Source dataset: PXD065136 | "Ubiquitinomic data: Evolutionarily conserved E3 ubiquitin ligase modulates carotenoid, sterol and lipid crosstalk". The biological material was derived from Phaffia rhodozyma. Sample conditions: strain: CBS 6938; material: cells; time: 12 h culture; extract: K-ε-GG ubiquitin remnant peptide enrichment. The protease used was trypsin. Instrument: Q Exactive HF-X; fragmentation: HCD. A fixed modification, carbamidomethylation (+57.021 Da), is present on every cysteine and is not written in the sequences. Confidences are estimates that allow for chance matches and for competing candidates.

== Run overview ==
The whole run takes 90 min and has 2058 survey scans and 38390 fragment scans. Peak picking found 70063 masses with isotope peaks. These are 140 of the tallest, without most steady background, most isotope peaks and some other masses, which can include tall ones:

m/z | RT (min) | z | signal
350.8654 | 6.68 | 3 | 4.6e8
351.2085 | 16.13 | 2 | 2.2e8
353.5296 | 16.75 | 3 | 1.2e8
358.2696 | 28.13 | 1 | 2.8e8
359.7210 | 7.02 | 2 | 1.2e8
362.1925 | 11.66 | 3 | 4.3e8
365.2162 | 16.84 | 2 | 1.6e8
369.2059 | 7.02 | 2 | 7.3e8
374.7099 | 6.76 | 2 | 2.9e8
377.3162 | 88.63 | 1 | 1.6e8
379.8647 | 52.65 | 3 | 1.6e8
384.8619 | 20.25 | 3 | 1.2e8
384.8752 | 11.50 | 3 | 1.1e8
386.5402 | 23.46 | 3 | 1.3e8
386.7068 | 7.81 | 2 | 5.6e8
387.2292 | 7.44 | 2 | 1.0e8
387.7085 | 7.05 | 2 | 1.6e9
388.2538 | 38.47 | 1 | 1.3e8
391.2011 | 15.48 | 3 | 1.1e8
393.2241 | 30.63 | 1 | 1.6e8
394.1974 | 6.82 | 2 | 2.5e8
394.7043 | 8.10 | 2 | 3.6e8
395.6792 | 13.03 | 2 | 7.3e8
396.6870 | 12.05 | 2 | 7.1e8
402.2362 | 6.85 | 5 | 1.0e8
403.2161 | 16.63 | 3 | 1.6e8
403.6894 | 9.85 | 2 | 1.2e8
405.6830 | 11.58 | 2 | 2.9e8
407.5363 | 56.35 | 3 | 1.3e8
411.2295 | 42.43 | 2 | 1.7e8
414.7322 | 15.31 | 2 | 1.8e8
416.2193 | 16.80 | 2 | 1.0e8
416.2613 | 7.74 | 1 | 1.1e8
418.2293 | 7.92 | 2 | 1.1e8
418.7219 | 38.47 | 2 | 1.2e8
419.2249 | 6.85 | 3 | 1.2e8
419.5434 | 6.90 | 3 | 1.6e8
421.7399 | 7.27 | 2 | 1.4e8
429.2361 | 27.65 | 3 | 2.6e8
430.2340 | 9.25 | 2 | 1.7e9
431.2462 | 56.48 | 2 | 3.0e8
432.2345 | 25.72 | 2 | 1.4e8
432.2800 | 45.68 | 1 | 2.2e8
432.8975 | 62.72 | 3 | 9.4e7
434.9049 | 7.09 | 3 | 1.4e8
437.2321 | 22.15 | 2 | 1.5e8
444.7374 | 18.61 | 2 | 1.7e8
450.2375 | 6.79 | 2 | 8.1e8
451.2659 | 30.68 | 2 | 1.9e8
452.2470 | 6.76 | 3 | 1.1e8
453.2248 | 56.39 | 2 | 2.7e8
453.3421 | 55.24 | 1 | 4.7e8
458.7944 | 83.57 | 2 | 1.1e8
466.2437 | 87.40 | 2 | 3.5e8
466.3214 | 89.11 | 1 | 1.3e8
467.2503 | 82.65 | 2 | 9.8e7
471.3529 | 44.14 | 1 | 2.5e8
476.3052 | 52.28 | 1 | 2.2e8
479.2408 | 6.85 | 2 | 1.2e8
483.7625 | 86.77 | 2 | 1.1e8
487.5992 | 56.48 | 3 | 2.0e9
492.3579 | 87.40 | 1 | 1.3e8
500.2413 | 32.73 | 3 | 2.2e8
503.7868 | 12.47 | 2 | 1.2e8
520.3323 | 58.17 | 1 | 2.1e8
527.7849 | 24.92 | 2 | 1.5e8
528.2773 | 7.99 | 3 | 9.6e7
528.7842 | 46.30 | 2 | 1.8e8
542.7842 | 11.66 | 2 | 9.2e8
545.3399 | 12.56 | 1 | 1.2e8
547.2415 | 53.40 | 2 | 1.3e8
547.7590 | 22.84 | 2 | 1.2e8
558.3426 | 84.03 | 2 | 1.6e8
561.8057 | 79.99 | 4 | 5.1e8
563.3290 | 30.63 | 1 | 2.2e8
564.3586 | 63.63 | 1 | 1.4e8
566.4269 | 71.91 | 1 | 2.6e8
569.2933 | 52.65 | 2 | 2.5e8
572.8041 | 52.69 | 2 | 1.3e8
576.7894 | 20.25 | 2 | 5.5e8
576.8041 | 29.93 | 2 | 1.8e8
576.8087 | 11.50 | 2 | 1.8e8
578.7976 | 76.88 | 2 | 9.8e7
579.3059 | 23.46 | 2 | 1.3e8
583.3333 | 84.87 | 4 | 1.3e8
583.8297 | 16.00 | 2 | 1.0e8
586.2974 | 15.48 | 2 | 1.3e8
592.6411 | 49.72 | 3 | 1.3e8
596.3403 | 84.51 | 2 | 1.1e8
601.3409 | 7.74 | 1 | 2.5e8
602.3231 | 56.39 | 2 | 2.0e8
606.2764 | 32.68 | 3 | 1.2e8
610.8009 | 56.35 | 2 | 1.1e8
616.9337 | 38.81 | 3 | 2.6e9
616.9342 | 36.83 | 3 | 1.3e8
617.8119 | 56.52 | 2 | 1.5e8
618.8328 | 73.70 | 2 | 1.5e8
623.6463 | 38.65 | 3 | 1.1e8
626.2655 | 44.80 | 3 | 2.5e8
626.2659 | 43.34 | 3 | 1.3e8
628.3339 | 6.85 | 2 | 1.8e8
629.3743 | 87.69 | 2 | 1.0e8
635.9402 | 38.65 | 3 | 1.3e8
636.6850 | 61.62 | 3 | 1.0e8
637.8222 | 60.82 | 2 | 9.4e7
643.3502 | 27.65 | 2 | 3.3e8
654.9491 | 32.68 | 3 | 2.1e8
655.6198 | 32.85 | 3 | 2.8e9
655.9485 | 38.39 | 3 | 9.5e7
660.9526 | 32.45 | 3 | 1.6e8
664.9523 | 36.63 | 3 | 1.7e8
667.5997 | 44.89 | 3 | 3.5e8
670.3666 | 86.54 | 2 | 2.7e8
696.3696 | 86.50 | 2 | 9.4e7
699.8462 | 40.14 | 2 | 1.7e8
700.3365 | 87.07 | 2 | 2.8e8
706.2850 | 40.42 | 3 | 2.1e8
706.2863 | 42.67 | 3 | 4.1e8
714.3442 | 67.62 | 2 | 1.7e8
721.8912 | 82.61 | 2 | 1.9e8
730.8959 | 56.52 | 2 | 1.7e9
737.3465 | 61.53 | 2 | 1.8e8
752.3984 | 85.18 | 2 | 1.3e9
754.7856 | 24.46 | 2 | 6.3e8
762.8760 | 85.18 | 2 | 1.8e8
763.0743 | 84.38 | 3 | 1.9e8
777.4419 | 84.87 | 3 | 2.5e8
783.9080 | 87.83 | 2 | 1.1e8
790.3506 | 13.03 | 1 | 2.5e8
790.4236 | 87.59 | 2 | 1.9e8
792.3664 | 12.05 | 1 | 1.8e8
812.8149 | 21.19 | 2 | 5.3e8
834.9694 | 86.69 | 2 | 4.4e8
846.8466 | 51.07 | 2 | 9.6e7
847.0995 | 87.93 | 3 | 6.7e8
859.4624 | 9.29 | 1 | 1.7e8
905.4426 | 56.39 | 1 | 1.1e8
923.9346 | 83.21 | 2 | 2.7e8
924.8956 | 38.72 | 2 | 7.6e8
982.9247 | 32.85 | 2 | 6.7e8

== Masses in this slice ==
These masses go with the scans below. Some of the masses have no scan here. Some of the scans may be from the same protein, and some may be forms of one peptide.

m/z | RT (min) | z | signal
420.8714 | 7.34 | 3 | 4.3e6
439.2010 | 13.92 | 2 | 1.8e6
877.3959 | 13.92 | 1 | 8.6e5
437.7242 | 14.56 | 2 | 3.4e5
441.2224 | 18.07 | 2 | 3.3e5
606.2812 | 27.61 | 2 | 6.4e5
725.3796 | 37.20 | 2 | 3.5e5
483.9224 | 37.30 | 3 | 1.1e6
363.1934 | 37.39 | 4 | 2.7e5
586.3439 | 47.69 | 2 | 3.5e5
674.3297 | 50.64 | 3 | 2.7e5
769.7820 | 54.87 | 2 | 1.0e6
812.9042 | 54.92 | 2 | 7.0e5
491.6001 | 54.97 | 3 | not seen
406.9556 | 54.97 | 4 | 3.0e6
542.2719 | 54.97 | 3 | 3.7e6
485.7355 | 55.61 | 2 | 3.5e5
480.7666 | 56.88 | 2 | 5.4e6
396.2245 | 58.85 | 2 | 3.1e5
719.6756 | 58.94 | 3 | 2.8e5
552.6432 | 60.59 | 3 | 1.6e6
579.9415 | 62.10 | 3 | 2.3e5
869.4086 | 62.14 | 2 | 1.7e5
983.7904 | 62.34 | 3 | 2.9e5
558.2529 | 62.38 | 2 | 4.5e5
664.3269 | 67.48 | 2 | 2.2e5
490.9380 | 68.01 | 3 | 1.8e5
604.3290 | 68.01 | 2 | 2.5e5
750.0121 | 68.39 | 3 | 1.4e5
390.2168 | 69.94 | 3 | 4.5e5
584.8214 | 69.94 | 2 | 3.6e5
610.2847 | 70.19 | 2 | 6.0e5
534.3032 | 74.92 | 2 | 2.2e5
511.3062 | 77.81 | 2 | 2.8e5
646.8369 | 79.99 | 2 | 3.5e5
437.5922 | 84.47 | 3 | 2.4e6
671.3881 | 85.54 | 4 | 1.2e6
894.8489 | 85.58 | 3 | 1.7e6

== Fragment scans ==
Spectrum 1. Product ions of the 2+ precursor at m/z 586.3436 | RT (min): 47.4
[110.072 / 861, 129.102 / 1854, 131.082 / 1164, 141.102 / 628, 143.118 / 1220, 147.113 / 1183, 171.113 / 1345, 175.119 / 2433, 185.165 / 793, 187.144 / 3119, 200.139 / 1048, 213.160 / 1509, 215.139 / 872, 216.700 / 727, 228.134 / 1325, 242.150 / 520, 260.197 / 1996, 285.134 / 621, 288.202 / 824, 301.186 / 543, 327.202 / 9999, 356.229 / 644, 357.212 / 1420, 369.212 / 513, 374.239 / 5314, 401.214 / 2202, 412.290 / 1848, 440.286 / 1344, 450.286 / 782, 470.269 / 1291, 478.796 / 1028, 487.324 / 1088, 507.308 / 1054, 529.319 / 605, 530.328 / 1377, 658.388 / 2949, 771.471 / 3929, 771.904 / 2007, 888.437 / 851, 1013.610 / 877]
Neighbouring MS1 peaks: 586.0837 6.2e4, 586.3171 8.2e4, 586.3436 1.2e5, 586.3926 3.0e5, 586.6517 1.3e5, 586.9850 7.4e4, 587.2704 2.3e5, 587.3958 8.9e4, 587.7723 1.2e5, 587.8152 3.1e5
Leading candidate: SAK[+114.0429]LQELIR (0.99)
Protein: Cytosolic sorting protein GGA2/TOM1 (A0A0F7SG43, Phaffia rhodozyma)
Matched peaks: 771.471 [y6], 658.388 [y5], 175.119 [y1], 401.214 [b3], 530.328 [y4], 131.082 [a2], 507.308 [y7(2+)], 1013.610 [y7], 288.202 [y2]

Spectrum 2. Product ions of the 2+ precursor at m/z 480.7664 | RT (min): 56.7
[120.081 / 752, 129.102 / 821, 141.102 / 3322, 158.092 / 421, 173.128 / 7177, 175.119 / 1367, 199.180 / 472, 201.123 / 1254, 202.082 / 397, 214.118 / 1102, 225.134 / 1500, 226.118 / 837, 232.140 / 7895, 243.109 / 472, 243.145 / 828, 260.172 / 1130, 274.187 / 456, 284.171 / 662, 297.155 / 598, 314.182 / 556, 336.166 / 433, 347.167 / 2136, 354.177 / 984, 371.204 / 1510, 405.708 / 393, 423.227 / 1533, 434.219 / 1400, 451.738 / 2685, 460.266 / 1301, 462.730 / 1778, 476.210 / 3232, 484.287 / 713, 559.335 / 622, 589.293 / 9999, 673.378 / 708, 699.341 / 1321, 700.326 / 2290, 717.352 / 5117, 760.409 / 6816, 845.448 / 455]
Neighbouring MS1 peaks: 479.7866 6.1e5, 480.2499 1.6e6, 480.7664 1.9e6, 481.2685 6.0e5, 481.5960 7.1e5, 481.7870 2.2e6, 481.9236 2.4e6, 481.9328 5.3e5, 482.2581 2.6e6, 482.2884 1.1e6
Leading candidate: SISNVWVR (0.99)
Protein: Probable guanine deaminase (A0A0F7SYG0, Phaffia rhodozyma)
Matched peaks: 173.128 [a2], 760.409 [y6], 175.119 [y1], 460.266 [y3], 201.123 [b2], 673.378 [y5], 559.335 [y4], 274.187 [y2], 158.092 [y1-NH3]

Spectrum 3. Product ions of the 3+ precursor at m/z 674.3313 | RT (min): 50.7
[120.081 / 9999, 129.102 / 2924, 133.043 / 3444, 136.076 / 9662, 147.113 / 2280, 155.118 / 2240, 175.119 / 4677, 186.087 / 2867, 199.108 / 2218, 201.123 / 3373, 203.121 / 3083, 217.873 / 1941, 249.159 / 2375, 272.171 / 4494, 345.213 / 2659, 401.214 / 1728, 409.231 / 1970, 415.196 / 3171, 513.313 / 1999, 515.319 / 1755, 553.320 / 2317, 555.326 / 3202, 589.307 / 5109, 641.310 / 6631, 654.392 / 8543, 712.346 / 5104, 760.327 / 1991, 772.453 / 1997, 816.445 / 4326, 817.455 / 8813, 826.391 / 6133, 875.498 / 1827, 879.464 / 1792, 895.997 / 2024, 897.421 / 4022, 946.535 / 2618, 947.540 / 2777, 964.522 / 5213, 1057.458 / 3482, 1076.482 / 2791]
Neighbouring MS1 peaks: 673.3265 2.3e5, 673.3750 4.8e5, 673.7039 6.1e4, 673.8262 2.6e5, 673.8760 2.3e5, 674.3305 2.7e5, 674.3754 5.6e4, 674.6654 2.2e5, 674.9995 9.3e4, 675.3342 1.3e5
Leading candidate: SRPTIVYFCANAGNTGHR (0.99)
Protein: Predicted alpha/beta hydrolase BEM46 (A0A0F7SWE0, Phaffia rhodozyma)
Matched peaks: 120.081 [Imm-F], 136.076 [Imm-Y], 817.455 [b7], 654.392 [b6], 641.310 [y6], 826.391 [y8], 964.522 [b8], 712.346 [y7], 175.119 [y1], 897.421 [y9], 1057.458 [y10], 133.043 [Imm-C(cam)], 555.326 [b5], 186.087 [int AN], 199.108 [int PT], 409.231 [b7(2+)]

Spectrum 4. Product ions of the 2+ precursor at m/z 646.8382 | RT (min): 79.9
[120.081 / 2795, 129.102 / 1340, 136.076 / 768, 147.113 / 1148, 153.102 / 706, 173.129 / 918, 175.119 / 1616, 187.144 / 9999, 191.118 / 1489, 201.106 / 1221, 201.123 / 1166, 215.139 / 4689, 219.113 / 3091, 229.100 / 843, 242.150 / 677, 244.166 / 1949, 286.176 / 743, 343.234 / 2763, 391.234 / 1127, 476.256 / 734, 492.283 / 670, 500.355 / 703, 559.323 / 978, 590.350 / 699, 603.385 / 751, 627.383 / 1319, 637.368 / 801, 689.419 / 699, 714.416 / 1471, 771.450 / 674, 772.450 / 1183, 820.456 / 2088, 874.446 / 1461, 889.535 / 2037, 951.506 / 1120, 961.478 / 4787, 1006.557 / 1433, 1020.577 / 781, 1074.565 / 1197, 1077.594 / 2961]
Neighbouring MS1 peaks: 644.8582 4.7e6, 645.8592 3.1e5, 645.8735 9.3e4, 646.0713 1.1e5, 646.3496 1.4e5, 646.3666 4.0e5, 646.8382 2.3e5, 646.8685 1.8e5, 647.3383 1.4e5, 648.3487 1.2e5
Leading candidate: FAISCSPELLR (0.99)
Protein: Probable guanine deaminase (A0A0F7SYG0, Phaffia rhodozyma)
Matched peaks: 961.478 [y8], 219.113 [b2], 120.081 [Imm-F], 175.119 [y1], 191.118 [a2], 714.416 [y6], 874.446 [y7], 627.383 [y5], 1074.565 [y9]
Probable second peptide in the scan: SSPMSLVLQTTK, charge 2, m/z 646.35; its peaks: 147.113 [y1], 590.350 [y5], 689.419 [y6], 889.535 [y8], 1020.577 [y9]

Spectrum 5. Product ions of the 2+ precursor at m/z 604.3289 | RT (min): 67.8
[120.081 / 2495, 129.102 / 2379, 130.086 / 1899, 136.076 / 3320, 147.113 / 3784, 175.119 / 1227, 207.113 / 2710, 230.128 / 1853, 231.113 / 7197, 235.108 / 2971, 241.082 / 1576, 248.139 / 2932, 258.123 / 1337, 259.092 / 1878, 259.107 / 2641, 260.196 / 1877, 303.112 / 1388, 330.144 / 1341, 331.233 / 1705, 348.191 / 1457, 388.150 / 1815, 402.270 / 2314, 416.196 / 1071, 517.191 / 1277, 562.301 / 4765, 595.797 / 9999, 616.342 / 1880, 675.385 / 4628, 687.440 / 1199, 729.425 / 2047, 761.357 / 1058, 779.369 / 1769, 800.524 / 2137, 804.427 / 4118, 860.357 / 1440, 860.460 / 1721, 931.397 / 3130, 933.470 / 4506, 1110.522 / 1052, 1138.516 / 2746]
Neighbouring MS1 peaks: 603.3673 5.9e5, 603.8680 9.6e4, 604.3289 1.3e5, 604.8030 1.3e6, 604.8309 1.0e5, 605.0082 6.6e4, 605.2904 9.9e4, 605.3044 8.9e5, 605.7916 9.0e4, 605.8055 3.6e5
Leading candidate: AYLMLANANVK (0.99)
Protein: Predicted alpha/beta hydrolase BEM46 (A0A0F7SWE0, Phaffia rhodozyma)
Matched peaks: 147.113 [y1], 136.076 [Imm-Y], 235.108 [b2], 207.113 [a2], 129.102 [y1-H2O], 729.425 [y7], 130.086 [y1-NH3], 616.342 [y6], 860.460 [y8], 348.191 [b3]
Probable second peptide in the scan: QFEELCAAIK, charge 2, m/z 604.80; its peaks: 260.196 [y2], 331.233 [y3], 402.270 [y4], 562.301 [y5], 675.385 [y6], 804.427 [y7], 933.470 [y8]

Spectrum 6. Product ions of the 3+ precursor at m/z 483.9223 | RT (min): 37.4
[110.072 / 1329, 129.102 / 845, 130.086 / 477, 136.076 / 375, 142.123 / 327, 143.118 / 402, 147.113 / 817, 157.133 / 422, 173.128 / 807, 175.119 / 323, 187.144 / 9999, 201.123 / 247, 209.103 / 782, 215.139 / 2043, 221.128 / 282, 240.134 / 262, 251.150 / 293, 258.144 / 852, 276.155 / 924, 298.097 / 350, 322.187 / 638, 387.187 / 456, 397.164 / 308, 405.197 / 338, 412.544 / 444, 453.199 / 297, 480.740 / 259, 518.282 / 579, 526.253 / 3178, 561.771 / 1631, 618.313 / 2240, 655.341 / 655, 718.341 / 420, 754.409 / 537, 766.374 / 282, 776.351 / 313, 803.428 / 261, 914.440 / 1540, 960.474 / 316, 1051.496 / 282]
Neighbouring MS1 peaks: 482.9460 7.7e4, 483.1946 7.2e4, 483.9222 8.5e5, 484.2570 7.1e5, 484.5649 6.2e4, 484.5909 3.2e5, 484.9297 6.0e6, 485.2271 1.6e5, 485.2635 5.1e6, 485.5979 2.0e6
Leading candidate: TILAHCVHLEEK (0.99)
Protein: Probable guanine deaminase (A0A0F7SYG0, Phaffia rhodozyma)
Matched peaks: 187.144 [a2], 526.253 [y8(2+)], 618.313 [y10(2+)], 215.139 [b2], 561.771 [y9(2+)], 914.440 [y7], 110.072 [Imm-H], 276.155 [y2], 258.144 [y2-H2O], 129.102 [y1-H2O], 147.113 [y1], 209.103 [int AH], 655.341 [y5], 322.187 [int LAH], 518.282 [y4], 754.409 [y6], 130.086 [y1-NH3], 387.187 [y3-H2O], 412.544 [y10(3+)], 298.097 [int HC], 405.197 [y3], 397.164 [int HCV], 251.150 [int HL], 1051.496 [y8]

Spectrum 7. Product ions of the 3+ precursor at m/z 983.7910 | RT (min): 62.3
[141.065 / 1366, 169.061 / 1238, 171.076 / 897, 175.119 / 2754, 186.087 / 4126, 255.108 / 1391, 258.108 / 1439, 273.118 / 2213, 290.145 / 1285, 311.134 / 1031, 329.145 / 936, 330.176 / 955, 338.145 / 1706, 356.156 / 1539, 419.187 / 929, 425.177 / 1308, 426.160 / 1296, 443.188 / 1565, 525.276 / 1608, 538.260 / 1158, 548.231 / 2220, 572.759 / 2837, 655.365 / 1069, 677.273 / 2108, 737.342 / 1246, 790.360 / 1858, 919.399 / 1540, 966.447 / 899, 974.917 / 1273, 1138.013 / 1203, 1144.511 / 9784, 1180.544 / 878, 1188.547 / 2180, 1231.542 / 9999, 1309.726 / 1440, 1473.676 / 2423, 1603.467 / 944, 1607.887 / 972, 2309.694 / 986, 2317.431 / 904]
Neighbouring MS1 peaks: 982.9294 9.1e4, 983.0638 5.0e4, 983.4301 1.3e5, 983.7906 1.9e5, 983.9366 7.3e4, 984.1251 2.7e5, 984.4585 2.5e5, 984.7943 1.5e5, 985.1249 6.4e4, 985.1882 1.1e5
Leading candidate: ANSTSITSQETENLK[+114.0429]SPQELEEEDR (0.99)
Protein: Cytosolic sorting protein GGA2/TOM1 (A0A0F7SG43, Phaffia rhodozyma)
Matched peaks: 1231.542 [y10], 1144.511 [y9], 186.087 [b2], 572.759 [y9(2+)], 175.119 [y1], 1473.676 [y11], 548.231 [y4], 273.118 [b3], 1188.547 [y19(2+)], 677.273 [y5], 790.360 [y6], 443.188 [b5-H2O], 919.399 [y7], 356.156 [b4-H2O], 258.108 [int QE], 255.108 [b3-H2O], 290.145 [y2], 737.342 [y11(2+)], 169.061 [b2-NH3], 1138.013 [y18(2+)], 330.176 [int K[+114.0429]S], 419.187 [y3]

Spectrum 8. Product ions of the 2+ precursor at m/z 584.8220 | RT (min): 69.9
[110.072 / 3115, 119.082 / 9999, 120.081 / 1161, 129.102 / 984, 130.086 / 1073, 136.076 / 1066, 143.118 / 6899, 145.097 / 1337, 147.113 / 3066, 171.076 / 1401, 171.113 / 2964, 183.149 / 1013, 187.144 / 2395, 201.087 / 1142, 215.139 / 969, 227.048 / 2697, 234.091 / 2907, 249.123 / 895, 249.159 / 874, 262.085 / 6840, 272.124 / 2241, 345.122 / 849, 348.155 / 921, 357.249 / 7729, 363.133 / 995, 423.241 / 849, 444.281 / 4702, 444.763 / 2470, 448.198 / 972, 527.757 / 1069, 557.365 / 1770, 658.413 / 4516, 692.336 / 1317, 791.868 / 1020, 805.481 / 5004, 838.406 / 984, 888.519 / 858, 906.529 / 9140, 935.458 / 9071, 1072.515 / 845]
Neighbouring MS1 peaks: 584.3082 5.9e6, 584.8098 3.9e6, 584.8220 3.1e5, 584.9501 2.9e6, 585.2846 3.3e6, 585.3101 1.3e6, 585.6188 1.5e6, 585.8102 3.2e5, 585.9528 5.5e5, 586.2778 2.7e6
Leading candidate: TLELIHEWK (0.90)
Protein: Cytosolic sorting protein GGA2/TOM1 (A0A0F7SG43, Phaffia rhodozyma)
Matched peaks: 110.072 [Imm-H], 147.113 [y1], 187.144 [a2], 130.086 [y1-NH3], 129.102 [y1-H2O], 215.139 [b2]
Probable second peptide in the scan: TCTFTLSPIK, charge 2, m/z 584.31; its peaks: 262.085 [b2], 357.249 [y3], 363.133 [b3], 444.281 [y4], 557.365 [y5], 658.413 [y6], 805.481 [y7], 906.529 [y8]

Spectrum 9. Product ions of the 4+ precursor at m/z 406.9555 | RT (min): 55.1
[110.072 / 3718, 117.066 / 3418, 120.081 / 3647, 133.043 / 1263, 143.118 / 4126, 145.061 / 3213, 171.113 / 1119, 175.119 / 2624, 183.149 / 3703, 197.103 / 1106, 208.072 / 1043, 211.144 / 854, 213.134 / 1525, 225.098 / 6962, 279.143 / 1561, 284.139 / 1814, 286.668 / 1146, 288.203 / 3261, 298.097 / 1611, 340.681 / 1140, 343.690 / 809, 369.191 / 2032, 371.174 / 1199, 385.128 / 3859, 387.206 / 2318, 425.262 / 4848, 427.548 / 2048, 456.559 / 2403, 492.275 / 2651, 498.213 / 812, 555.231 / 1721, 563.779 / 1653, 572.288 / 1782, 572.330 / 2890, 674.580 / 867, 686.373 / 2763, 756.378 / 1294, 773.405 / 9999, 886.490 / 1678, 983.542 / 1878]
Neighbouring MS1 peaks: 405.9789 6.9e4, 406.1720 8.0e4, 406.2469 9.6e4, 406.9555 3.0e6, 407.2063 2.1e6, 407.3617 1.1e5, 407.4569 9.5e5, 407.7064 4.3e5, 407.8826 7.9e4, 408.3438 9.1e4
Leading candidate: SGISHCPISNFHLR (0.99)
Protein: Probable guanine deaminase (A0A0F7SYG0, Phaffia rhodozyma)
Matched peaks: 773.405 [y6], 225.098 [int SH], 425.262 [y3], 143.118 [int GI-CO], 385.128 [int SHC], 110.072 [Imm-H], 183.149 [int PI-CO], 120.081 [Imm-F], 117.066 [a2], 288.203 [y2], 145.061 [b2], 572.330 [y4], 686.373 [y5], 492.275 [y8(2+)], 175.119 [y1], 456.559 [y11(3+)], 387.206 [y6(2+)], 427.548 [y10(3+)], 983.542 [y8], 572.288 [y9(2+)], 886.490 [y7], 563.779 [y9-NH3(2+)], 298.097 [int HC], 213.134 [y3(2+)], 756.378 [y6-NH3], 133.043 [Imm-C(cam)], 371.174 [int CPI], 286.668 [y4(2+)], 171.113 [int GI], 197.103 [int SH-CO], 211.144 [int PI], 498.213 [int ISHC], 343.690 [y5(2+)]

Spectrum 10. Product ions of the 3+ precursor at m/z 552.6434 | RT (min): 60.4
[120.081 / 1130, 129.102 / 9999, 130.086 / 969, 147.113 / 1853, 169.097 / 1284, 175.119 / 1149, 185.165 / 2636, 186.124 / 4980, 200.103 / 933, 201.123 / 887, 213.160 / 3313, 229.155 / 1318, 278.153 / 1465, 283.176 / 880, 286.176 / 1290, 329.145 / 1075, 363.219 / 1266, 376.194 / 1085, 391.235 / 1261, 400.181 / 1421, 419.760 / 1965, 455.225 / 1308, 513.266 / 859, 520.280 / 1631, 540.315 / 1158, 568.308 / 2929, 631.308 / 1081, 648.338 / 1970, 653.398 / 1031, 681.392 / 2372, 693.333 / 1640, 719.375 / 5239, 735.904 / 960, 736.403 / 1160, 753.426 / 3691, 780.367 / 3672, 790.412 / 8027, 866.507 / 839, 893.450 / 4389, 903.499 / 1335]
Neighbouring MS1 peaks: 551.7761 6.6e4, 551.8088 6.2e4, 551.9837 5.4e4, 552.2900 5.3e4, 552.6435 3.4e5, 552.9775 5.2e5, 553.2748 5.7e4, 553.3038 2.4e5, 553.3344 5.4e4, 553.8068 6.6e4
Leading candidate: GKPK[+114.0429]DLLAAQELMK (0.98)
Protein: Cytosolic sorting protein GGA2/TOM1 (A0A0F7SG43, Phaffia rhodozyma)
Matched peaks: 129.102 [y1-H2O], 790.412 [y7], 719.375 [y6], 186.124 [b2], 753.426 [b6], 568.308 [int PK[+114.0429]DL], 681.392 [int PK[+114.0429]DLL], 648.338 [y5], 147.113 [y1], 520.280 [y4], 278.153 [y2], 400.181 [int AAQE], 903.499 [y8], 455.225 [int PK[+114.0429]D], 169.097 [b2-NH3], 391.235 [y3], 736.403 [b6-NH3], 631.308 [y5-NH3], 329.145 [int AQE], 130.086 [y1-NH3], 735.904 [y12(2+)], 200.103 [int AQ], 283.176 [b3], 866.507 [b7]

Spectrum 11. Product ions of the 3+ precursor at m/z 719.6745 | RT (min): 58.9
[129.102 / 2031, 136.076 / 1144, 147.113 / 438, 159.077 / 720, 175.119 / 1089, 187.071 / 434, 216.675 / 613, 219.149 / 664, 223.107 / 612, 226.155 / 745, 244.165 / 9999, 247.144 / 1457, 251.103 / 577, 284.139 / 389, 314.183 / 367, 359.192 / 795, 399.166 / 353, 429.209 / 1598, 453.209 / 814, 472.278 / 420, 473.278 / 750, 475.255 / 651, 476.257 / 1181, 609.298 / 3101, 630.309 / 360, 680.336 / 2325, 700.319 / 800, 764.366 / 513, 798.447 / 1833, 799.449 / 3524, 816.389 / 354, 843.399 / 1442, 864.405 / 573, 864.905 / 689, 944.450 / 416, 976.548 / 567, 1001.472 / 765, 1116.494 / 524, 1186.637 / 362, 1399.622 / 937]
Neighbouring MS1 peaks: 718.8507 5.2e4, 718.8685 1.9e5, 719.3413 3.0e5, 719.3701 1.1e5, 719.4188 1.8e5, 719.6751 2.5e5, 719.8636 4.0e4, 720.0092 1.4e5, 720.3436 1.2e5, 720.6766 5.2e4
Leading candidate: DAK[+114.0429]AEKPWDGTYAGVYDR at M+1 (0.99)
Protein: Probable guanine deaminase (A0A0F7SYG0, Phaffia rhodozyma)
Matched peaks: 609.298 [y5], 680.336 [y6], 429.209 [b3], 843.399 [y7], 136.076 [Imm-Y], 175.119 [y1], 1399.622 [y12], 453.209 [y3], 700.319 [y12(2+)], 1001.472 [y9], 159.077 [a2], 864.905 [y15(2+) isotope], 864.405 [y15(2+)], 1116.494 [y10], 764.366 [y13(2+)], 187.071 [b2], 944.450 [y8], 399.166 [int PWD]

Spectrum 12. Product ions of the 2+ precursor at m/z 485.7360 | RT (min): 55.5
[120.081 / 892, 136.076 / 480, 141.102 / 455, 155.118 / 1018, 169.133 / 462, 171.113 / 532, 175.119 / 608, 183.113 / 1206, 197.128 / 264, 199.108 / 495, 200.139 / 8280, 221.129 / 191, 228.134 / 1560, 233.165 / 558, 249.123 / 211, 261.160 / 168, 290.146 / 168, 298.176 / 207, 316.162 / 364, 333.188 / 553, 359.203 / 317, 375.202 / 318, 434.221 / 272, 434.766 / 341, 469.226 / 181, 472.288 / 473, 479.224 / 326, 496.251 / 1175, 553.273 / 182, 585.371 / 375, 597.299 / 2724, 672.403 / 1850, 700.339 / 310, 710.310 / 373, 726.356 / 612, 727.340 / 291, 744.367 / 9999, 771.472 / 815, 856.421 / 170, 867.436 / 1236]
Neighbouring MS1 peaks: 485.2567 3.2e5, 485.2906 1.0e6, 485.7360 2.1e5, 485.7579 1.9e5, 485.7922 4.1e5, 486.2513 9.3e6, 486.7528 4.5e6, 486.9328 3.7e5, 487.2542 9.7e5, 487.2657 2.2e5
Leading candidate: FIFTGDDR (0.90)
Protein: Probable guanine deaminase (A0A0F7SYG0, Phaffia rhodozyma)
Matched peaks: 120.081 [Imm-F], 175.119 [y1], 233.165 [a2], 710.310 [y6], 261.160 [b2], 290.146 [y2]
Probable second peptide in the scan: TPVSLLSPR, charge 2, m/z 485.29; its peaks: 199.108 [b2], 298.176 [b3], 359.203 [y3], 472.288 [y4], 585.371 [y5], 672.403 [y6], 771.472 [y7]

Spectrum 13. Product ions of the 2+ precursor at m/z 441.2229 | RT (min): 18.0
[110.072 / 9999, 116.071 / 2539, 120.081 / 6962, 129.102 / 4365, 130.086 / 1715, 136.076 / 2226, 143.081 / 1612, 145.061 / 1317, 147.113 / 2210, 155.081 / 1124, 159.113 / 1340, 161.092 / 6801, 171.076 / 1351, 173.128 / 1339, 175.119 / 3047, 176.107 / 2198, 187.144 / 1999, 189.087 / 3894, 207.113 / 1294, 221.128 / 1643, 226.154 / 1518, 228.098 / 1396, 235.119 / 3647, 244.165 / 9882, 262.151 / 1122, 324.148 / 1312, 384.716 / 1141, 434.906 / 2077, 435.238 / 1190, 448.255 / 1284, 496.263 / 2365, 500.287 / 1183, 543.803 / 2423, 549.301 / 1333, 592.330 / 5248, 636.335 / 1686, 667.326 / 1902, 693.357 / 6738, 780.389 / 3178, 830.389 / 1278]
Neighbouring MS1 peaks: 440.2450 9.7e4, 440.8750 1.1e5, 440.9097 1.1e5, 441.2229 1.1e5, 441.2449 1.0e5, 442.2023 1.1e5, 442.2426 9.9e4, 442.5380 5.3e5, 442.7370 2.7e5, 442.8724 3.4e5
Leading candidate: TSGSTGFPK (0.99)
Protein: Predicted alpha/beta hydrolase BEM46 (A0A0F7SWE0, Phaffia rhodozyma)
Matched peaks: 244.165 [y2], 120.081 [Imm-F], 161.092 [a2], 693.357 [y7], 129.102 [y1-H2O], 189.087 [b2], 780.389 [y8], 147.113 [y1], 130.086 [y1-NH3], 636.335 [y6], 226.154 [y2-H2O], 228.098 [b3-H2O], 171.076 [b2-H2O], 549.301 [y5], 145.061 [int SG], 448.255 [y4]

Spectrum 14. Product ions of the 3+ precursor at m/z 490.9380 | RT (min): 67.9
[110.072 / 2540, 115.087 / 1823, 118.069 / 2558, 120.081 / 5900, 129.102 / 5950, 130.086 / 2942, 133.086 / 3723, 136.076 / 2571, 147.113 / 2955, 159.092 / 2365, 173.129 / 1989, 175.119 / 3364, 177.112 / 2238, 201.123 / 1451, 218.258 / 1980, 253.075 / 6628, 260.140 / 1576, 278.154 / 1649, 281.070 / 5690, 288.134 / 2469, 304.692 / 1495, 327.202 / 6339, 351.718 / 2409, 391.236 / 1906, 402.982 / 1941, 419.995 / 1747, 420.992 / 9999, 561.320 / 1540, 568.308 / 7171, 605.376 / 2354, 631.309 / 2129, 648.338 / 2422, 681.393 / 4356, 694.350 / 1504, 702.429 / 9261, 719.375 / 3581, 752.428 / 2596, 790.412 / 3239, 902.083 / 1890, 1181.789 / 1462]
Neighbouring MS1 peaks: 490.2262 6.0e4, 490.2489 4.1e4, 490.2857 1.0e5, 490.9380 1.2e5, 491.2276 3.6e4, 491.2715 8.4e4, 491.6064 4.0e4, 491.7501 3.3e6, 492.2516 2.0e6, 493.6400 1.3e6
Compared with scan 10, this peptide measures about 185.12 Da lighter. Recurring here: scan 10's y1, y2, y3, y5, y6 and y7. Shifted by that mass: scan 10's b6 to 568.308 (b4 here), b7 to 681.393 (b5 here).
Leading candidate: PK[+114.0429]DLLAAQELMK (0.99)
Protein: Cytosolic sorting protein GGA2/TOM1 (A0A0F7SG43, Phaffia rhodozyma)
Matched peaks: 568.308 [b4], 129.102 [y1-H2O], 681.393 [b5], 719.375 [y6], 790.412 [y7], 147.113 [y1], 130.086 [y1-NH3], 752.428 [b6], 648.338 [y5], 631.309 [y5-NH3], 391.236 [y3], 278.154 [y2]

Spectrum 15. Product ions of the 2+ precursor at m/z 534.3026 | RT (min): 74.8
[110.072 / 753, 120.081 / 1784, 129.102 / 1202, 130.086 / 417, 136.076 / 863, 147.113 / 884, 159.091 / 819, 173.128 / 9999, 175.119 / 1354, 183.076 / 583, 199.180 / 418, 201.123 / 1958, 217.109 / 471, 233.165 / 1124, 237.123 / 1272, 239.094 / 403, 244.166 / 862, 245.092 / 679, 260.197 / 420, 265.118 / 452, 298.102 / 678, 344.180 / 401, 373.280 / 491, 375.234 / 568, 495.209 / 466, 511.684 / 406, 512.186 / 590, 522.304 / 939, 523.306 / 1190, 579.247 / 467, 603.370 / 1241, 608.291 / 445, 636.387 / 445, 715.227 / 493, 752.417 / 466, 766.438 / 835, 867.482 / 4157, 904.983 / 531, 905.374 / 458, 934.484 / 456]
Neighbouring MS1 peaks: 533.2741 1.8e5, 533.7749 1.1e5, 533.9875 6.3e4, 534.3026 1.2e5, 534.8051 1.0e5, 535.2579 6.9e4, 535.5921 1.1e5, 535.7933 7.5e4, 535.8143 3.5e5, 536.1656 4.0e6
Leading candidate: SITYTELLK (0.99)
Protein: Predicted alpha/beta hydrolase BEM46 (A0A0F7SWE0, Phaffia rhodozyma)
Matched peaks: 173.128 [a2], 867.482 [y7], 201.123 [b2], 237.123 [int TY-CO], 603.370 [y5], 129.102 [y1-H2O], 147.113 [y1], 136.076 [Imm-Y], 766.438 [y6], 373.280 [y3], 495.209 [int TYTE], 265.118 [int TY], 260.197 [y2], 130.086 [y1-NH3], 344.180 [int TEL]

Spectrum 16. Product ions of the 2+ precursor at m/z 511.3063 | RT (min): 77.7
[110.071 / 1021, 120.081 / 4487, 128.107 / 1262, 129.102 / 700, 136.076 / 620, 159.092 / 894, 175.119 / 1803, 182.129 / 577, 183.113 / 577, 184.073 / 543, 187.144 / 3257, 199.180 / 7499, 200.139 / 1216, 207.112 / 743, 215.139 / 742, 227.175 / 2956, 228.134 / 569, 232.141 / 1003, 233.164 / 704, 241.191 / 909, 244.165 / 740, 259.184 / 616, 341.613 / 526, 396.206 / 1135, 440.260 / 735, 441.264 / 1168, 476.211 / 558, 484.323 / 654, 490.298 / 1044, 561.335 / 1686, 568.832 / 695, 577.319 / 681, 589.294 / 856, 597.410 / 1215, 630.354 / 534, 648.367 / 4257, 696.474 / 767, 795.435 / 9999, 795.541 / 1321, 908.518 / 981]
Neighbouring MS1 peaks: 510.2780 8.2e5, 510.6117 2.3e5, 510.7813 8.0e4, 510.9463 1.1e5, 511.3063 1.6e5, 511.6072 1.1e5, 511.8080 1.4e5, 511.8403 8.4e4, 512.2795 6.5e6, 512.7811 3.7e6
Leading candidate: LLFSATLTR (0.99)
Protein: ATP-dependent RNA helicase (A0A0F7STX5, Phaffia rhodozyma)
Matched peaks: 795.435 [y7], 199.180 [a2], 120.081 [Imm-F], 648.367 [y6], 187.144 [int TL-CO], 227.175 [b2], 175.119 [y1], 561.335 [y5], 490.298 [y4], 908.518 [y8], 215.139 [int TL], 630.354 [y6-H2O]

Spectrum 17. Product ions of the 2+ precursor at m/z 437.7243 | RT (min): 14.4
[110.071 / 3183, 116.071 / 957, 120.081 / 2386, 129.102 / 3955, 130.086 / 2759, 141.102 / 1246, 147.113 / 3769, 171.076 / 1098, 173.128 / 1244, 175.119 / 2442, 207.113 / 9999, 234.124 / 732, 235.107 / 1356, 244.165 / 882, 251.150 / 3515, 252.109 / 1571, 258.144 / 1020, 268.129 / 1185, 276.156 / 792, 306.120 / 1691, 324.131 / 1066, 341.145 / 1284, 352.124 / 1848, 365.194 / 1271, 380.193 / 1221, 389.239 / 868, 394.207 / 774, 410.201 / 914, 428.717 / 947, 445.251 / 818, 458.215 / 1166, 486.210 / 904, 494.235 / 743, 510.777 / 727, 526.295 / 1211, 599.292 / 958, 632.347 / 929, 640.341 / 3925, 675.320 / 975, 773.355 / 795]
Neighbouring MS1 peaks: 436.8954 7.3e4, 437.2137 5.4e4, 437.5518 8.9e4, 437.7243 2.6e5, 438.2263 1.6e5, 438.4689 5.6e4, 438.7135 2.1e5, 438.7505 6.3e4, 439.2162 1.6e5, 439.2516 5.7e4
Leading candidate: SFNHLEK (0.99)
Protein: ATP-dependent RNA helicase (A0A0F7STX5, Phaffia rhodozyma)
Matched peaks: 207.113 [a2], 129.102 [y1-H2O], 640.341 [y5], 147.113 [y1], 251.150 [int HL], 110.071 [Imm-H], 130.086 [y1-NH3], 120.081 [Imm-F], 252.109 [int NH], 235.107 [b2], 365.194 [int NHL], 380.193 [int HLE], 526.295 [y4], 458.215 [a4], 258.144 [y2-H2O], 599.292 [b5], 428.717 [p-H2O(2+)], 486.210 [b4], 389.239 [y3], 276.156 [y2], 394.207 [y6(2+)], 494.235 [int NHLE]

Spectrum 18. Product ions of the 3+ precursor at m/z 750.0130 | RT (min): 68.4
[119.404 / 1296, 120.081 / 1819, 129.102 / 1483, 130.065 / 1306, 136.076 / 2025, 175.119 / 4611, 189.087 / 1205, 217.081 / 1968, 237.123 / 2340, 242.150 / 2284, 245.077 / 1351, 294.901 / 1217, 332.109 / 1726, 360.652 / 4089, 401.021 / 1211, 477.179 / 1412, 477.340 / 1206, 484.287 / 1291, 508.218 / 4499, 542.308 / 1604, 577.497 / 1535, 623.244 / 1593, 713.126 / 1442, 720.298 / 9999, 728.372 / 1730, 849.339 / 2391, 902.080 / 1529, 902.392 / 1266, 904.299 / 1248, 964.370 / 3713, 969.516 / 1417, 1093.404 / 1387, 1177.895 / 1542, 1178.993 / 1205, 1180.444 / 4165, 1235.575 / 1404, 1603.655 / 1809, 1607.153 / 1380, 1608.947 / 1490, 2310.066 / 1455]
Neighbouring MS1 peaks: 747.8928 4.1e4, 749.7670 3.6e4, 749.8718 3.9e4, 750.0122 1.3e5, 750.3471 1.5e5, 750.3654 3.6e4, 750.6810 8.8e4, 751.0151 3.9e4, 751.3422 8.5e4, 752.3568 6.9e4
Leading candidate: IQK[+114.0429]WIGEVSEDEPDSMDR (0.99)
Protein: Cytosolic sorting protein GGA2/TOM1 (A0A0F7SG43, Phaffia rhodozyma)
Matched peaks: 720.298 [y6], 175.119 [y1], 508.218 [y4], 1180.444 [y10], 360.652 [y6(2+)], 964.370 [y8], 849.339 [y7], 242.150 [b2], 217.081 [int SE], 332.109 [int SED], 542.308 [int K[+114.0429]WI], 623.244 [y5], 969.516 [b7], 1093.404 [y9], 245.077 [int ED], 484.287 [b3], 189.087 [int SE-CO]

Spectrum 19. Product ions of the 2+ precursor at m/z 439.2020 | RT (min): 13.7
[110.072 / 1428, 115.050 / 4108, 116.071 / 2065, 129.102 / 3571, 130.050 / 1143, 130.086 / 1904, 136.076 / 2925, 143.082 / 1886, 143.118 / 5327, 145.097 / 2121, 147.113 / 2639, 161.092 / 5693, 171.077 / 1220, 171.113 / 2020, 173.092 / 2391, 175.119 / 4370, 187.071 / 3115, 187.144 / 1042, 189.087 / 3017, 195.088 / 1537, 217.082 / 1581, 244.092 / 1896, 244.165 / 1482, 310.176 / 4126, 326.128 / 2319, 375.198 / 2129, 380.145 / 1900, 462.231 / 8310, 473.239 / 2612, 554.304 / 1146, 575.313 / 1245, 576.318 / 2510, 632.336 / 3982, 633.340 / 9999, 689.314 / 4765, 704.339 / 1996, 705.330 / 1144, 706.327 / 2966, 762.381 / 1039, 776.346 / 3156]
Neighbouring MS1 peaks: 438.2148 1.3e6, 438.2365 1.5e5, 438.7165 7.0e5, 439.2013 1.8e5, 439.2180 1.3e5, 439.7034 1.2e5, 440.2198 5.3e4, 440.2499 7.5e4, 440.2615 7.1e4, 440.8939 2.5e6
Leading candidate: TSSEYYK (0.99)
Protein: Predicted alpha/beta hydrolase BEM46 (A0A0F7SWE0, Phaffia rhodozyma)
Matched peaks: 161.092 [a2], 689.314 [y5], 310.176 [y2], 129.102 [y1-H2O], 776.346 [y6], 189.087 [b2], 136.076 [Imm-Y], 147.113 [y1], 473.239 [y3], 130.086 [y1-NH3], 380.145 [int SEY], 171.077 [b2-H2O]
Probable second peptide in the scan: GGEGLSAER, charge 2, m/z 438.21; its peaks: 115.050 [b2], 175.119 [y1], 244.092 [b3], 375.198 [y3], 462.231 [y4], 575.313 [y5], 632.336 [y6]

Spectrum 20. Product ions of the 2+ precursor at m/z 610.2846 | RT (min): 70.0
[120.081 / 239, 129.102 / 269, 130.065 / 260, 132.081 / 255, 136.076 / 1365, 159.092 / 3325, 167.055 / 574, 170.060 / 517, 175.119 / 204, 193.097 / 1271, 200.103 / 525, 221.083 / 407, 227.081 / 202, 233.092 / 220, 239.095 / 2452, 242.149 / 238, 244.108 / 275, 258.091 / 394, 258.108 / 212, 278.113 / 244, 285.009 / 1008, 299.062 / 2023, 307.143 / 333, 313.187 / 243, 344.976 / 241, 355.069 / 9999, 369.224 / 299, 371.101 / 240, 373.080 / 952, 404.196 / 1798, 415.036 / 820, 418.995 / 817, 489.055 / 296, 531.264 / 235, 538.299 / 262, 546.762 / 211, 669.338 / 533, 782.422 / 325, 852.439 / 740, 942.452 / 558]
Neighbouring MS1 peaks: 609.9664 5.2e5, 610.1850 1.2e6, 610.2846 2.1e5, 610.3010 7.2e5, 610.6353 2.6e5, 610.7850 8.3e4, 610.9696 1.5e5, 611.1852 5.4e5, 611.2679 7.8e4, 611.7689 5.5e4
Leading candidate: YNCLMLSYR (0.90)
Protein: Predicted alpha/beta hydrolase BEM46 (A0A0F7SWE0, Phaffia rhodozyma)
Matched peaks: 136.076 [Imm-Y], 942.452 [y7], 669.338 [y5], 782.422 [y6], 538.299 [y4], 278.113 [b2], 175.119 [y1]

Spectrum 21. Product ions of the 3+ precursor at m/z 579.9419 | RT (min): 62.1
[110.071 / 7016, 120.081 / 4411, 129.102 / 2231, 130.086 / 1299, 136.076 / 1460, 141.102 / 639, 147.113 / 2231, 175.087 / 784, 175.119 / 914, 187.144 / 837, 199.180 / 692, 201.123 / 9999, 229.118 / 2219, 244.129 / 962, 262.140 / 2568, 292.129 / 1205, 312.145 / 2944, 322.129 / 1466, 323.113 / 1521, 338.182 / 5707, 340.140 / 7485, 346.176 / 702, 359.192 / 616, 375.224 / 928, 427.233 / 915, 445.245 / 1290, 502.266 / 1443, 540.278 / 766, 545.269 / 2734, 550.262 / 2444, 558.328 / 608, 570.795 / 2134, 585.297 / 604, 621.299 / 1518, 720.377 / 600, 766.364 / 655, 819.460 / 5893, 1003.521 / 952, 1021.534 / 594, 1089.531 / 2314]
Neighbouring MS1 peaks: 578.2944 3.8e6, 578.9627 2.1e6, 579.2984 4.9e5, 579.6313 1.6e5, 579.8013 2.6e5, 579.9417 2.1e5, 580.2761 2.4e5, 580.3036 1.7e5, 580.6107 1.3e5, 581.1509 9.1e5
Leading candidate: DLSGFEPEK[+114.0429]APDYR (0.90)
Protein: Cytosolic sorting protein GGA2/TOM1 (A0A0F7SG43, Phaffia rhodozyma)
Matched peaks: 201.123 [a2], 338.182 [y2], 120.081 [Imm-F], 545.269 [y8(2+)], 550.262 [y4], 1089.531 [y8], 229.118 [b2], 621.299 [y5], 136.076 [Imm-Y], 292.129 [int SGF], 175.119 [y1], 540.278 [int PEK[+114.0429]A]

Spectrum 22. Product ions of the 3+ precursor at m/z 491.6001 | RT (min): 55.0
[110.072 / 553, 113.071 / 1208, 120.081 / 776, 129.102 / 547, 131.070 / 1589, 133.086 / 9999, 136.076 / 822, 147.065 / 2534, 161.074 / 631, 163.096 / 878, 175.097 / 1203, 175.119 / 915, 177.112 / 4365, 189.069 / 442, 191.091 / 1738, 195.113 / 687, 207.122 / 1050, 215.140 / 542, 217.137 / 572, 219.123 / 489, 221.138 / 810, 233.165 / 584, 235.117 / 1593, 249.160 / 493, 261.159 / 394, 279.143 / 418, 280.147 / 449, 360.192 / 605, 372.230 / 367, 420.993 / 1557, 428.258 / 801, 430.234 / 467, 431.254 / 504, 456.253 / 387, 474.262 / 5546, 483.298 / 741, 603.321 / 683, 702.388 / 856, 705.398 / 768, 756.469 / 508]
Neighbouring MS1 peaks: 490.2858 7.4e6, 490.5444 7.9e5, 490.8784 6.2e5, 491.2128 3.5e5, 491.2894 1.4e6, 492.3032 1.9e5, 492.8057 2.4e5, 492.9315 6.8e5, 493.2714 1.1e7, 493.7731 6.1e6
Leading candidate: not identified

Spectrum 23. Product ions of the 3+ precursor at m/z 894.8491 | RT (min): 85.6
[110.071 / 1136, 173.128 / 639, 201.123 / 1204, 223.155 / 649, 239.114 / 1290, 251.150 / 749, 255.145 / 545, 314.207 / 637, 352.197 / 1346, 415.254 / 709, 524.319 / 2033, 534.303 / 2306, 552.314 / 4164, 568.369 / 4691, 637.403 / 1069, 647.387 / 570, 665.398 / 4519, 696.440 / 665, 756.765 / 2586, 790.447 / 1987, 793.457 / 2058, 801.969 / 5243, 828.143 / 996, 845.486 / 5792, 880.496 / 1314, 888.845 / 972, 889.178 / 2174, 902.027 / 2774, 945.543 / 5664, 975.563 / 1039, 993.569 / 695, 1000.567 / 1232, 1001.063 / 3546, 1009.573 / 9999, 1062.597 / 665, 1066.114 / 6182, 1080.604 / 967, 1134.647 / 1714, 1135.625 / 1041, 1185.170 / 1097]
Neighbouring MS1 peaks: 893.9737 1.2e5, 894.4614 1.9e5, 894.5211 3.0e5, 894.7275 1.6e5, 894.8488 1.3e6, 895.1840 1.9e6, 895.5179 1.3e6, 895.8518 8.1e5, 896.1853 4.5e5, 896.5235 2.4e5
Leading candidate: SLITHIQSLSPSPADALVRPIITPR (0.90)
Protein: Probable guanine deaminase (A0A0F7SYG0, Phaffia rhodozyma)
Matched peaks: 1009.573 [y19(2+)], 1066.114 [y20(2+)], 845.486 [y16(2+)], 945.543 [y18(2+)], 801.969 [y15(2+)], 568.369 [y10(2+)], 665.398 [b6], 552.314 [b5], 1001.063 [y19-NH3(2+)], 902.027 [y17(2+)], 534.303 [b5-H2O], 889.178 [p-NH3(3+)], 793.457 [b7], 524.319 [a5], 790.447 [y22(3+)], 1134.647 [y21(2+)], 352.197 [int ITH], 880.496 [b8], 239.114 [int TH], 1000.567 [y19-H2O(2+)], 201.123 [b2], 110.071 [Imm-H], 1185.170 [y22(2+)], 637.403 [a6], 975.563 [b9-H2O], 828.143 [y23(3+)], 888.845 [p-H2O(3+)], 1080.604 [b10], 251.150 [int HI], 415.254 [b4], 993.569 [b9], 696.440 [y6], 1062.597 [b10-H2O], 223.155 [int HI-CO], 173.128 [a2], 314.207 [b3], 647.387 [b6-H2O], 255.145 [y2-NH3]

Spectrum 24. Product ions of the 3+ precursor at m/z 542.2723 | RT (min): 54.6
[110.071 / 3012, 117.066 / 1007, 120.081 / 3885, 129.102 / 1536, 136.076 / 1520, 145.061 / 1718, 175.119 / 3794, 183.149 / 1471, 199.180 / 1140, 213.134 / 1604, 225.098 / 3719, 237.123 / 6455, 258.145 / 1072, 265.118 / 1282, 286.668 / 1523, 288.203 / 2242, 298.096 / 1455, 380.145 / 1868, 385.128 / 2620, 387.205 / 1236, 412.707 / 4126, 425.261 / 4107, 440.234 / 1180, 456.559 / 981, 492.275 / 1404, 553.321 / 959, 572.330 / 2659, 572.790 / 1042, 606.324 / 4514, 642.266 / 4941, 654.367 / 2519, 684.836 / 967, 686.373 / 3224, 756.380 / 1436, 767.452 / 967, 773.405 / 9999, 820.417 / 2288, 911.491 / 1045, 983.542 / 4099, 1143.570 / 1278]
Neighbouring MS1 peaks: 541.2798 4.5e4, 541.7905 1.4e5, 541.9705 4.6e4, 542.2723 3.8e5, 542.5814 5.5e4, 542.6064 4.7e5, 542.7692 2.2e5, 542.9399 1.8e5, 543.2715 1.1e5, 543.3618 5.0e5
Same neutral mass as scan 9, at another charge and at about the same time. The peaks in common include that scan's y4, y4(2+), y5, y6, y6(2+), y8, y8(2+) and y11(3+).
Leading candidate: SGISHCPISNFHLR (0.99)
Protein: Probable guanine deaminase (A0A0F7SYG0, Phaffia rhodozyma)
Matched peaks: 773.405 [y6], 642.266 [b6], 425.261 [y3], 983.542 [y8], 120.081 [Imm-F], 175.119 [y1], 225.098 [int SH], 686.373 [y5], 110.071 [Imm-H], 572.330 [y4], 385.128 [int SHC], 288.203 [y2], 145.061 [b2], 213.134 [y3(2+)], 286.668 [y4(2+)], 298.096 [int HC], 756.380 [y6-NH3], 492.275 [y8(2+)], 1143.570 [y9], 387.205 [y6(2+)], 258.145 [b3], 117.066 [a2], 456.559 [y11(3+)]

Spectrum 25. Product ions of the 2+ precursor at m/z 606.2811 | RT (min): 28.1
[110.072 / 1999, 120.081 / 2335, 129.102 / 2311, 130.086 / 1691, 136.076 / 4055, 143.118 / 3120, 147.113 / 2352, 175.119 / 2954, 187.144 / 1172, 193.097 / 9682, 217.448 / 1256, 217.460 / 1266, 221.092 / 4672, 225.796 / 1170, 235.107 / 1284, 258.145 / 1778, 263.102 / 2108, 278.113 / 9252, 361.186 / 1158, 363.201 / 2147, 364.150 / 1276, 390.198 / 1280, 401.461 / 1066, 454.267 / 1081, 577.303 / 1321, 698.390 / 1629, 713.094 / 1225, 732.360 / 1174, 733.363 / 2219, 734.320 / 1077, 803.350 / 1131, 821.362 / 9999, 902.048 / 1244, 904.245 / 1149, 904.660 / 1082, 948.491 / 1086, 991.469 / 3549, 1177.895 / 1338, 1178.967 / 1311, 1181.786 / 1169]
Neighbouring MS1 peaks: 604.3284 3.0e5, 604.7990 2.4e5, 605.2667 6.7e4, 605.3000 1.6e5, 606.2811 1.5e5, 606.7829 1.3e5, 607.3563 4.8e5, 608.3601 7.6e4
Leading candidate: GYGLSEGSANEK (0.99)
Protein: Predicted alpha/beta hydrolase BEM46 (A0A0F7SWE0, Phaffia rhodozyma)
Matched peaks: 821.362 [y8], 193.097 [a2], 278.113 [b3], 221.092 [b2], 136.076 [Imm-Y], 991.469 [y10], 147.113 [y1], 129.102 [y1-H2O], 258.145 [y2-H2O], 130.086 [y1-NH3], 390.198 [y3], 803.350 [y8-H2O]

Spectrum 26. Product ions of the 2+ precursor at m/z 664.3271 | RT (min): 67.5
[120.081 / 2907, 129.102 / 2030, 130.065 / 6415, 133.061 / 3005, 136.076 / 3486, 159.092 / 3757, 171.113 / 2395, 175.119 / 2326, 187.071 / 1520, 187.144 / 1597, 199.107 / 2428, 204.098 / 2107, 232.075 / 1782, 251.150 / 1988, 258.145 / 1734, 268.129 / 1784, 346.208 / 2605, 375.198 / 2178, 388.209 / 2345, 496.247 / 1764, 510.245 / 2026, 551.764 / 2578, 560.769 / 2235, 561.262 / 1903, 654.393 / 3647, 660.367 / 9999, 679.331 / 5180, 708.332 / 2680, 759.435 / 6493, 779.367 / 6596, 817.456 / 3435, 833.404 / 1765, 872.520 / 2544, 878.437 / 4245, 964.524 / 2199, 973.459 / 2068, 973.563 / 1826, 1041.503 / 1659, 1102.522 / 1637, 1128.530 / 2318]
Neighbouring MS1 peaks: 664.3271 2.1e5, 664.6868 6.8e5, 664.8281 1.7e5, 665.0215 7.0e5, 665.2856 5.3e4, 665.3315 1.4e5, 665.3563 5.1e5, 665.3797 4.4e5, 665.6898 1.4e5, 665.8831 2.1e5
Relative to scan 3, the neutral mass is about 693.33 Da lighter. The peaks in common include that scan's b6, b7 and b8. Moved by the same mass: scan 3's y8 to 133.061 (y1 here).
Leading candidate: SRPTIVYFCAN (0.99)
Protein: Predicted alpha/beta hydrolase BEM46 (A0A0F7SWE0, Phaffia rhodozyma)
Matched peaks: 654.393 [b6], 136.076 [Imm-Y], 817.456 [b7], 133.061 [y1], 120.081 [Imm-F], 964.524 [b8], 204.098 [y2], 187.071 [y2-NH3]

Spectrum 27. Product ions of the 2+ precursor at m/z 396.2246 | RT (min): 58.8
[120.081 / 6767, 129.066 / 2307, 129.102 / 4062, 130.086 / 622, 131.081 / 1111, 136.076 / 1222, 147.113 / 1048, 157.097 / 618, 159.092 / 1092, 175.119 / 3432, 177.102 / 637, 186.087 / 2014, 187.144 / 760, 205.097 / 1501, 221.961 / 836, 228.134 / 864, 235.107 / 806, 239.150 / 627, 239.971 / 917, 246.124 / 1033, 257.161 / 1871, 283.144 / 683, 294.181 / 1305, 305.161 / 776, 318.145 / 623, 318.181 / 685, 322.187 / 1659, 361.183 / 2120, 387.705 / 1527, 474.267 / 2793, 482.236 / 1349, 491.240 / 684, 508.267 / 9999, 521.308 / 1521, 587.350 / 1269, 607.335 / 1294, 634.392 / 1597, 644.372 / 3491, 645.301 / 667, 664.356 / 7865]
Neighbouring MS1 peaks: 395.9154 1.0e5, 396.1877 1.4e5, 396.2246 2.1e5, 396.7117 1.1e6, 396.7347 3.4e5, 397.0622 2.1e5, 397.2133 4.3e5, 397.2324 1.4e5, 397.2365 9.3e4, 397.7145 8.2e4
Leading candidate: FGLLGER (0.99)
Protein: Probable guanine deaminase (A0A0F7SYG0, Phaffia rhodozyma)
Matched peaks: 120.081 [Imm-F], 644.372 [y6], 175.119 [y1], 474.267 [y4], 361.183 [y3], 205.097 [b2], 294.181 [y5(2+)], 587.350 [y5], 318.181 [b3], 177.102 [a2]
Probable second peptide in the scan: GAGVWFR, charge 2, m/z 396.71; its peaks: 129.066 [b2], 186.087 [b3], 322.187 [y2], 508.267 [y3], 607.335 [y4], 664.356 [y5]

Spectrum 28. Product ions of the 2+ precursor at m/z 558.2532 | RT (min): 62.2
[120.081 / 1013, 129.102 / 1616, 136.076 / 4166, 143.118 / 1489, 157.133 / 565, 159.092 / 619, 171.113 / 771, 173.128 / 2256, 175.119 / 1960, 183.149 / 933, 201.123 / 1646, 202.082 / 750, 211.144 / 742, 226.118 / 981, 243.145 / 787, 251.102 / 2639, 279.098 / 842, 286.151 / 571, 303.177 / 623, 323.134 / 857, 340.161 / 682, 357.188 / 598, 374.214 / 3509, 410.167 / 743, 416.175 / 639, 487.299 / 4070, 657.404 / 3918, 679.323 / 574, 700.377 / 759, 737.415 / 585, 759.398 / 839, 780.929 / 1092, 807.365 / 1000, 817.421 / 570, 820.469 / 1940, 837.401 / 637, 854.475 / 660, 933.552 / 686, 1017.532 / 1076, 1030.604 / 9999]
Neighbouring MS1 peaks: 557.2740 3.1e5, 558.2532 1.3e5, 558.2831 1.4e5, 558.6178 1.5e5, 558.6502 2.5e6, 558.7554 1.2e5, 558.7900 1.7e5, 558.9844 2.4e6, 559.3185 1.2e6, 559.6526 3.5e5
Leading candidate: DYFMHFQK (0.60)
Protein: Predicted alpha/beta hydrolase BEM46 (A0A0F7SWE0, Phaffia rhodozyma), if the peptide is right
Matched peaks: 136.076 [Imm-Y], 251.102 [a2], 129.102 [y1-H2O], 120.081 [Imm-F], 279.098 [b2], 837.401 [y6]
Probable second peptide in the scan: LSSNNKPLYVALAQR, charge 3, m/z 558.65; its peaks: 175.119 [y1], 201.123 [b2], 303.177 [y2], 374.214 [y3], 487.299 [y4], 657.404 [y6], 820.469 [y7], 854.475 [b8], 933.552 [y8], 1017.532 [b9], 1030.604 [y9]

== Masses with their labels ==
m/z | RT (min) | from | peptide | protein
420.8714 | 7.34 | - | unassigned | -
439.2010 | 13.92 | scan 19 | TSSEYYK | Predicted alpha/beta hydrolase BEM46 (A0A0F7SWE0)
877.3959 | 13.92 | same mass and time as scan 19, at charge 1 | TSSEYYK | Predicted alpha/beta hydrolase BEM46 (A0A0F7SWE0)
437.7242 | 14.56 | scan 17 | SFNHLEK | ATP-dependent RNA helicase (A0A0F7STX5)
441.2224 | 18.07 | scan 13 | TSGSTGFPK | Predicted alpha/beta hydrolase BEM46 (A0A0F7SWE0)
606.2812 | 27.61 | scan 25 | GYGLSEGSANEK | Predicted alpha/beta hydrolase BEM46 (A0A0F7SWE0)
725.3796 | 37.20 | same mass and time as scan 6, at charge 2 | TILAHCVHLEEK | Probable guanine deaminase (A0A0F7SYG0)
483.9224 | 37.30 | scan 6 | TILAHCVHLEEK | Probable guanine deaminase (A0A0F7SYG0)
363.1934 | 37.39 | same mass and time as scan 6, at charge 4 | TILAHCVHLEEK | Probable guanine deaminase (A0A0F7SYG0)
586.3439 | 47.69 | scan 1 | SAK[+114.0429]LQELIR | Cytosolic sorting protein GGA2/TOM1 (A0A0F7SG43)
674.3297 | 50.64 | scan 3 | SRPTIVYFCANAGNTGHR | Predicted alpha/beta hydrolase BEM46 (A0A0F7SWE0)
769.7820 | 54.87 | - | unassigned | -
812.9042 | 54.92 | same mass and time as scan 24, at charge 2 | SGISHCPISNFHLR | Probable guanine deaminase (A0A0F7SYG0)
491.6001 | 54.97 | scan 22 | unassigned | -
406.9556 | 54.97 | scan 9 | SGISHCPISNFHLR | Probable guanine deaminase (A0A0F7SYG0)
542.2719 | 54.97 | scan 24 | SGISHCPISNFHLR | Probable guanine deaminase (A0A0F7SYG0)
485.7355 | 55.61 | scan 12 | FIFTGDDR | Probable guanine deaminase (A0A0F7SYG0)
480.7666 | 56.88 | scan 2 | SISNVWVR | Probable guanine deaminase (A0A0F7SYG0)
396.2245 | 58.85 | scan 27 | FGLLGER | Probable guanine deaminase (A0A0F7SYG0)
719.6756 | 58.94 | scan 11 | DAK[+114.0429]AEKPWDGTYAGVYDR at M+1 | Probable guanine deaminase (A0A0F7SYG0)
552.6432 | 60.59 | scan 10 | GKPK[+114.0429]DLLAAQELMK | Cytosolic sorting protein GGA2/TOM1 (A0A0F7SG43)
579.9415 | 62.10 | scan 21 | DLSGFEPEK[+114.0429]APDYR | Cytosolic sorting protein GGA2/TOM1 (A0A0F7SG43)
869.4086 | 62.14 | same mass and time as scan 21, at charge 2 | DLSGFEPEK[+114.0429]APDYR | Cytosolic sorting protein GGA2/TOM1 (A0A0F7SG43)
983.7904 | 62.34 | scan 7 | ANSTSITSQETENLK[+114.0429]SPQELEEEDR | Cytosolic sorting protein GGA2/TOM1 (A0A0F7SG43)
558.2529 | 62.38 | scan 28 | DYFMHFQK (uncertain) | Predicted alpha/beta hydrolase BEM46 (A0A0F7SWE0), if the peptide is right
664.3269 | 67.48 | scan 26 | SRPTIVYFCAN | Predicted alpha/beta hydrolase BEM46 (A0A0F7SWE0)
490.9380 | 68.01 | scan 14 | PK[+114.0429]DLLAAQELMK | Cytosolic sorting protein GGA2/TOM1 (A0A0F7SG43)
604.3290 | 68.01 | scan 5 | AYLMLANANVK | Predicted alpha/beta hydrolase BEM46 (A0A0F7SWE0)
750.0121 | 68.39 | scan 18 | IQK[+114.0429]WIGEVSEDEPDSMDR | Cytosolic sorting protein GGA2/TOM1 (A0A0F7SG43)
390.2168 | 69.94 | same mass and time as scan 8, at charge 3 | TLELIHEWK | Cytosolic sorting protein GGA2/TOM1 (A0A0F7SG43)
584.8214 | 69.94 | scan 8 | TLELIHEWK | Cytosolic sorting protein GGA2/TOM1 (A0A0F7SG43)
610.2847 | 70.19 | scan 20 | YNCLMLSYR | Predicted alpha/beta hydrolase BEM46 (A0A0F7SWE0)
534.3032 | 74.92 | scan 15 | SITYTELLK | Predicted alpha/beta hydrolase BEM46 (A0A0F7SWE0)
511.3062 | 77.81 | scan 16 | LLFSATLTR | ATP-dependent RNA helicase (A0A0F7STX5)
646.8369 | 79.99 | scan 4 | FAISCSPELLR | Probable guanine deaminase (A0A0F7SYG0)
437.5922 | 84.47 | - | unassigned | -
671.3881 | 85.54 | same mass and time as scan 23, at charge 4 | SLITHIQSLSPSPADALVRPIITPR | Probable guanine deaminase (A0A0F7SYG0)
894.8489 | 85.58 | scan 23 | SLITHIQSLSPSPADALVRPIITPR | Probable guanine deaminase (A0A0F7SYG0)

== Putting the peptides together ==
- Scans 1, 7, 8, 10, 14, 18 and 21: 7 peptides of Cytosolic sorting protein GGA2/TOM1 (A0A0F7SG43, Phaffia rhodozyma). These scans cover residues 120-128, 163-187, 191-199, 201-228 and 279-296 of its 514 residues.
- Scans 2, 4, 6, 9, 11, 12, 23, 24 and 27: 8 peptides of Probable guanine deaminase (A0A0F7SYG0, Phaffia rhodozyma). These scans cover residues 187-222, 265-301, 311-324 and 457-472 of its 481 residues.
- Scans 3, 5, 13, 15, 19, 20, 25 and 26: 8 peptides of Predicted alpha/beta hydrolase BEM46 (A0A0F7SWE0, Phaffia rhodozyma). These scans cover residues 75-110, 123-143, 330-338 and 466-474 of its 852 residues. Scan 28 may belong here too.
- Scans 16 and 17: 2 peptides of ATP-dependent RNA helicase (A0A0F7STX5, Phaffia rhodozyma). These scans cover residues 560-568 and 769-775 of its 809 residues.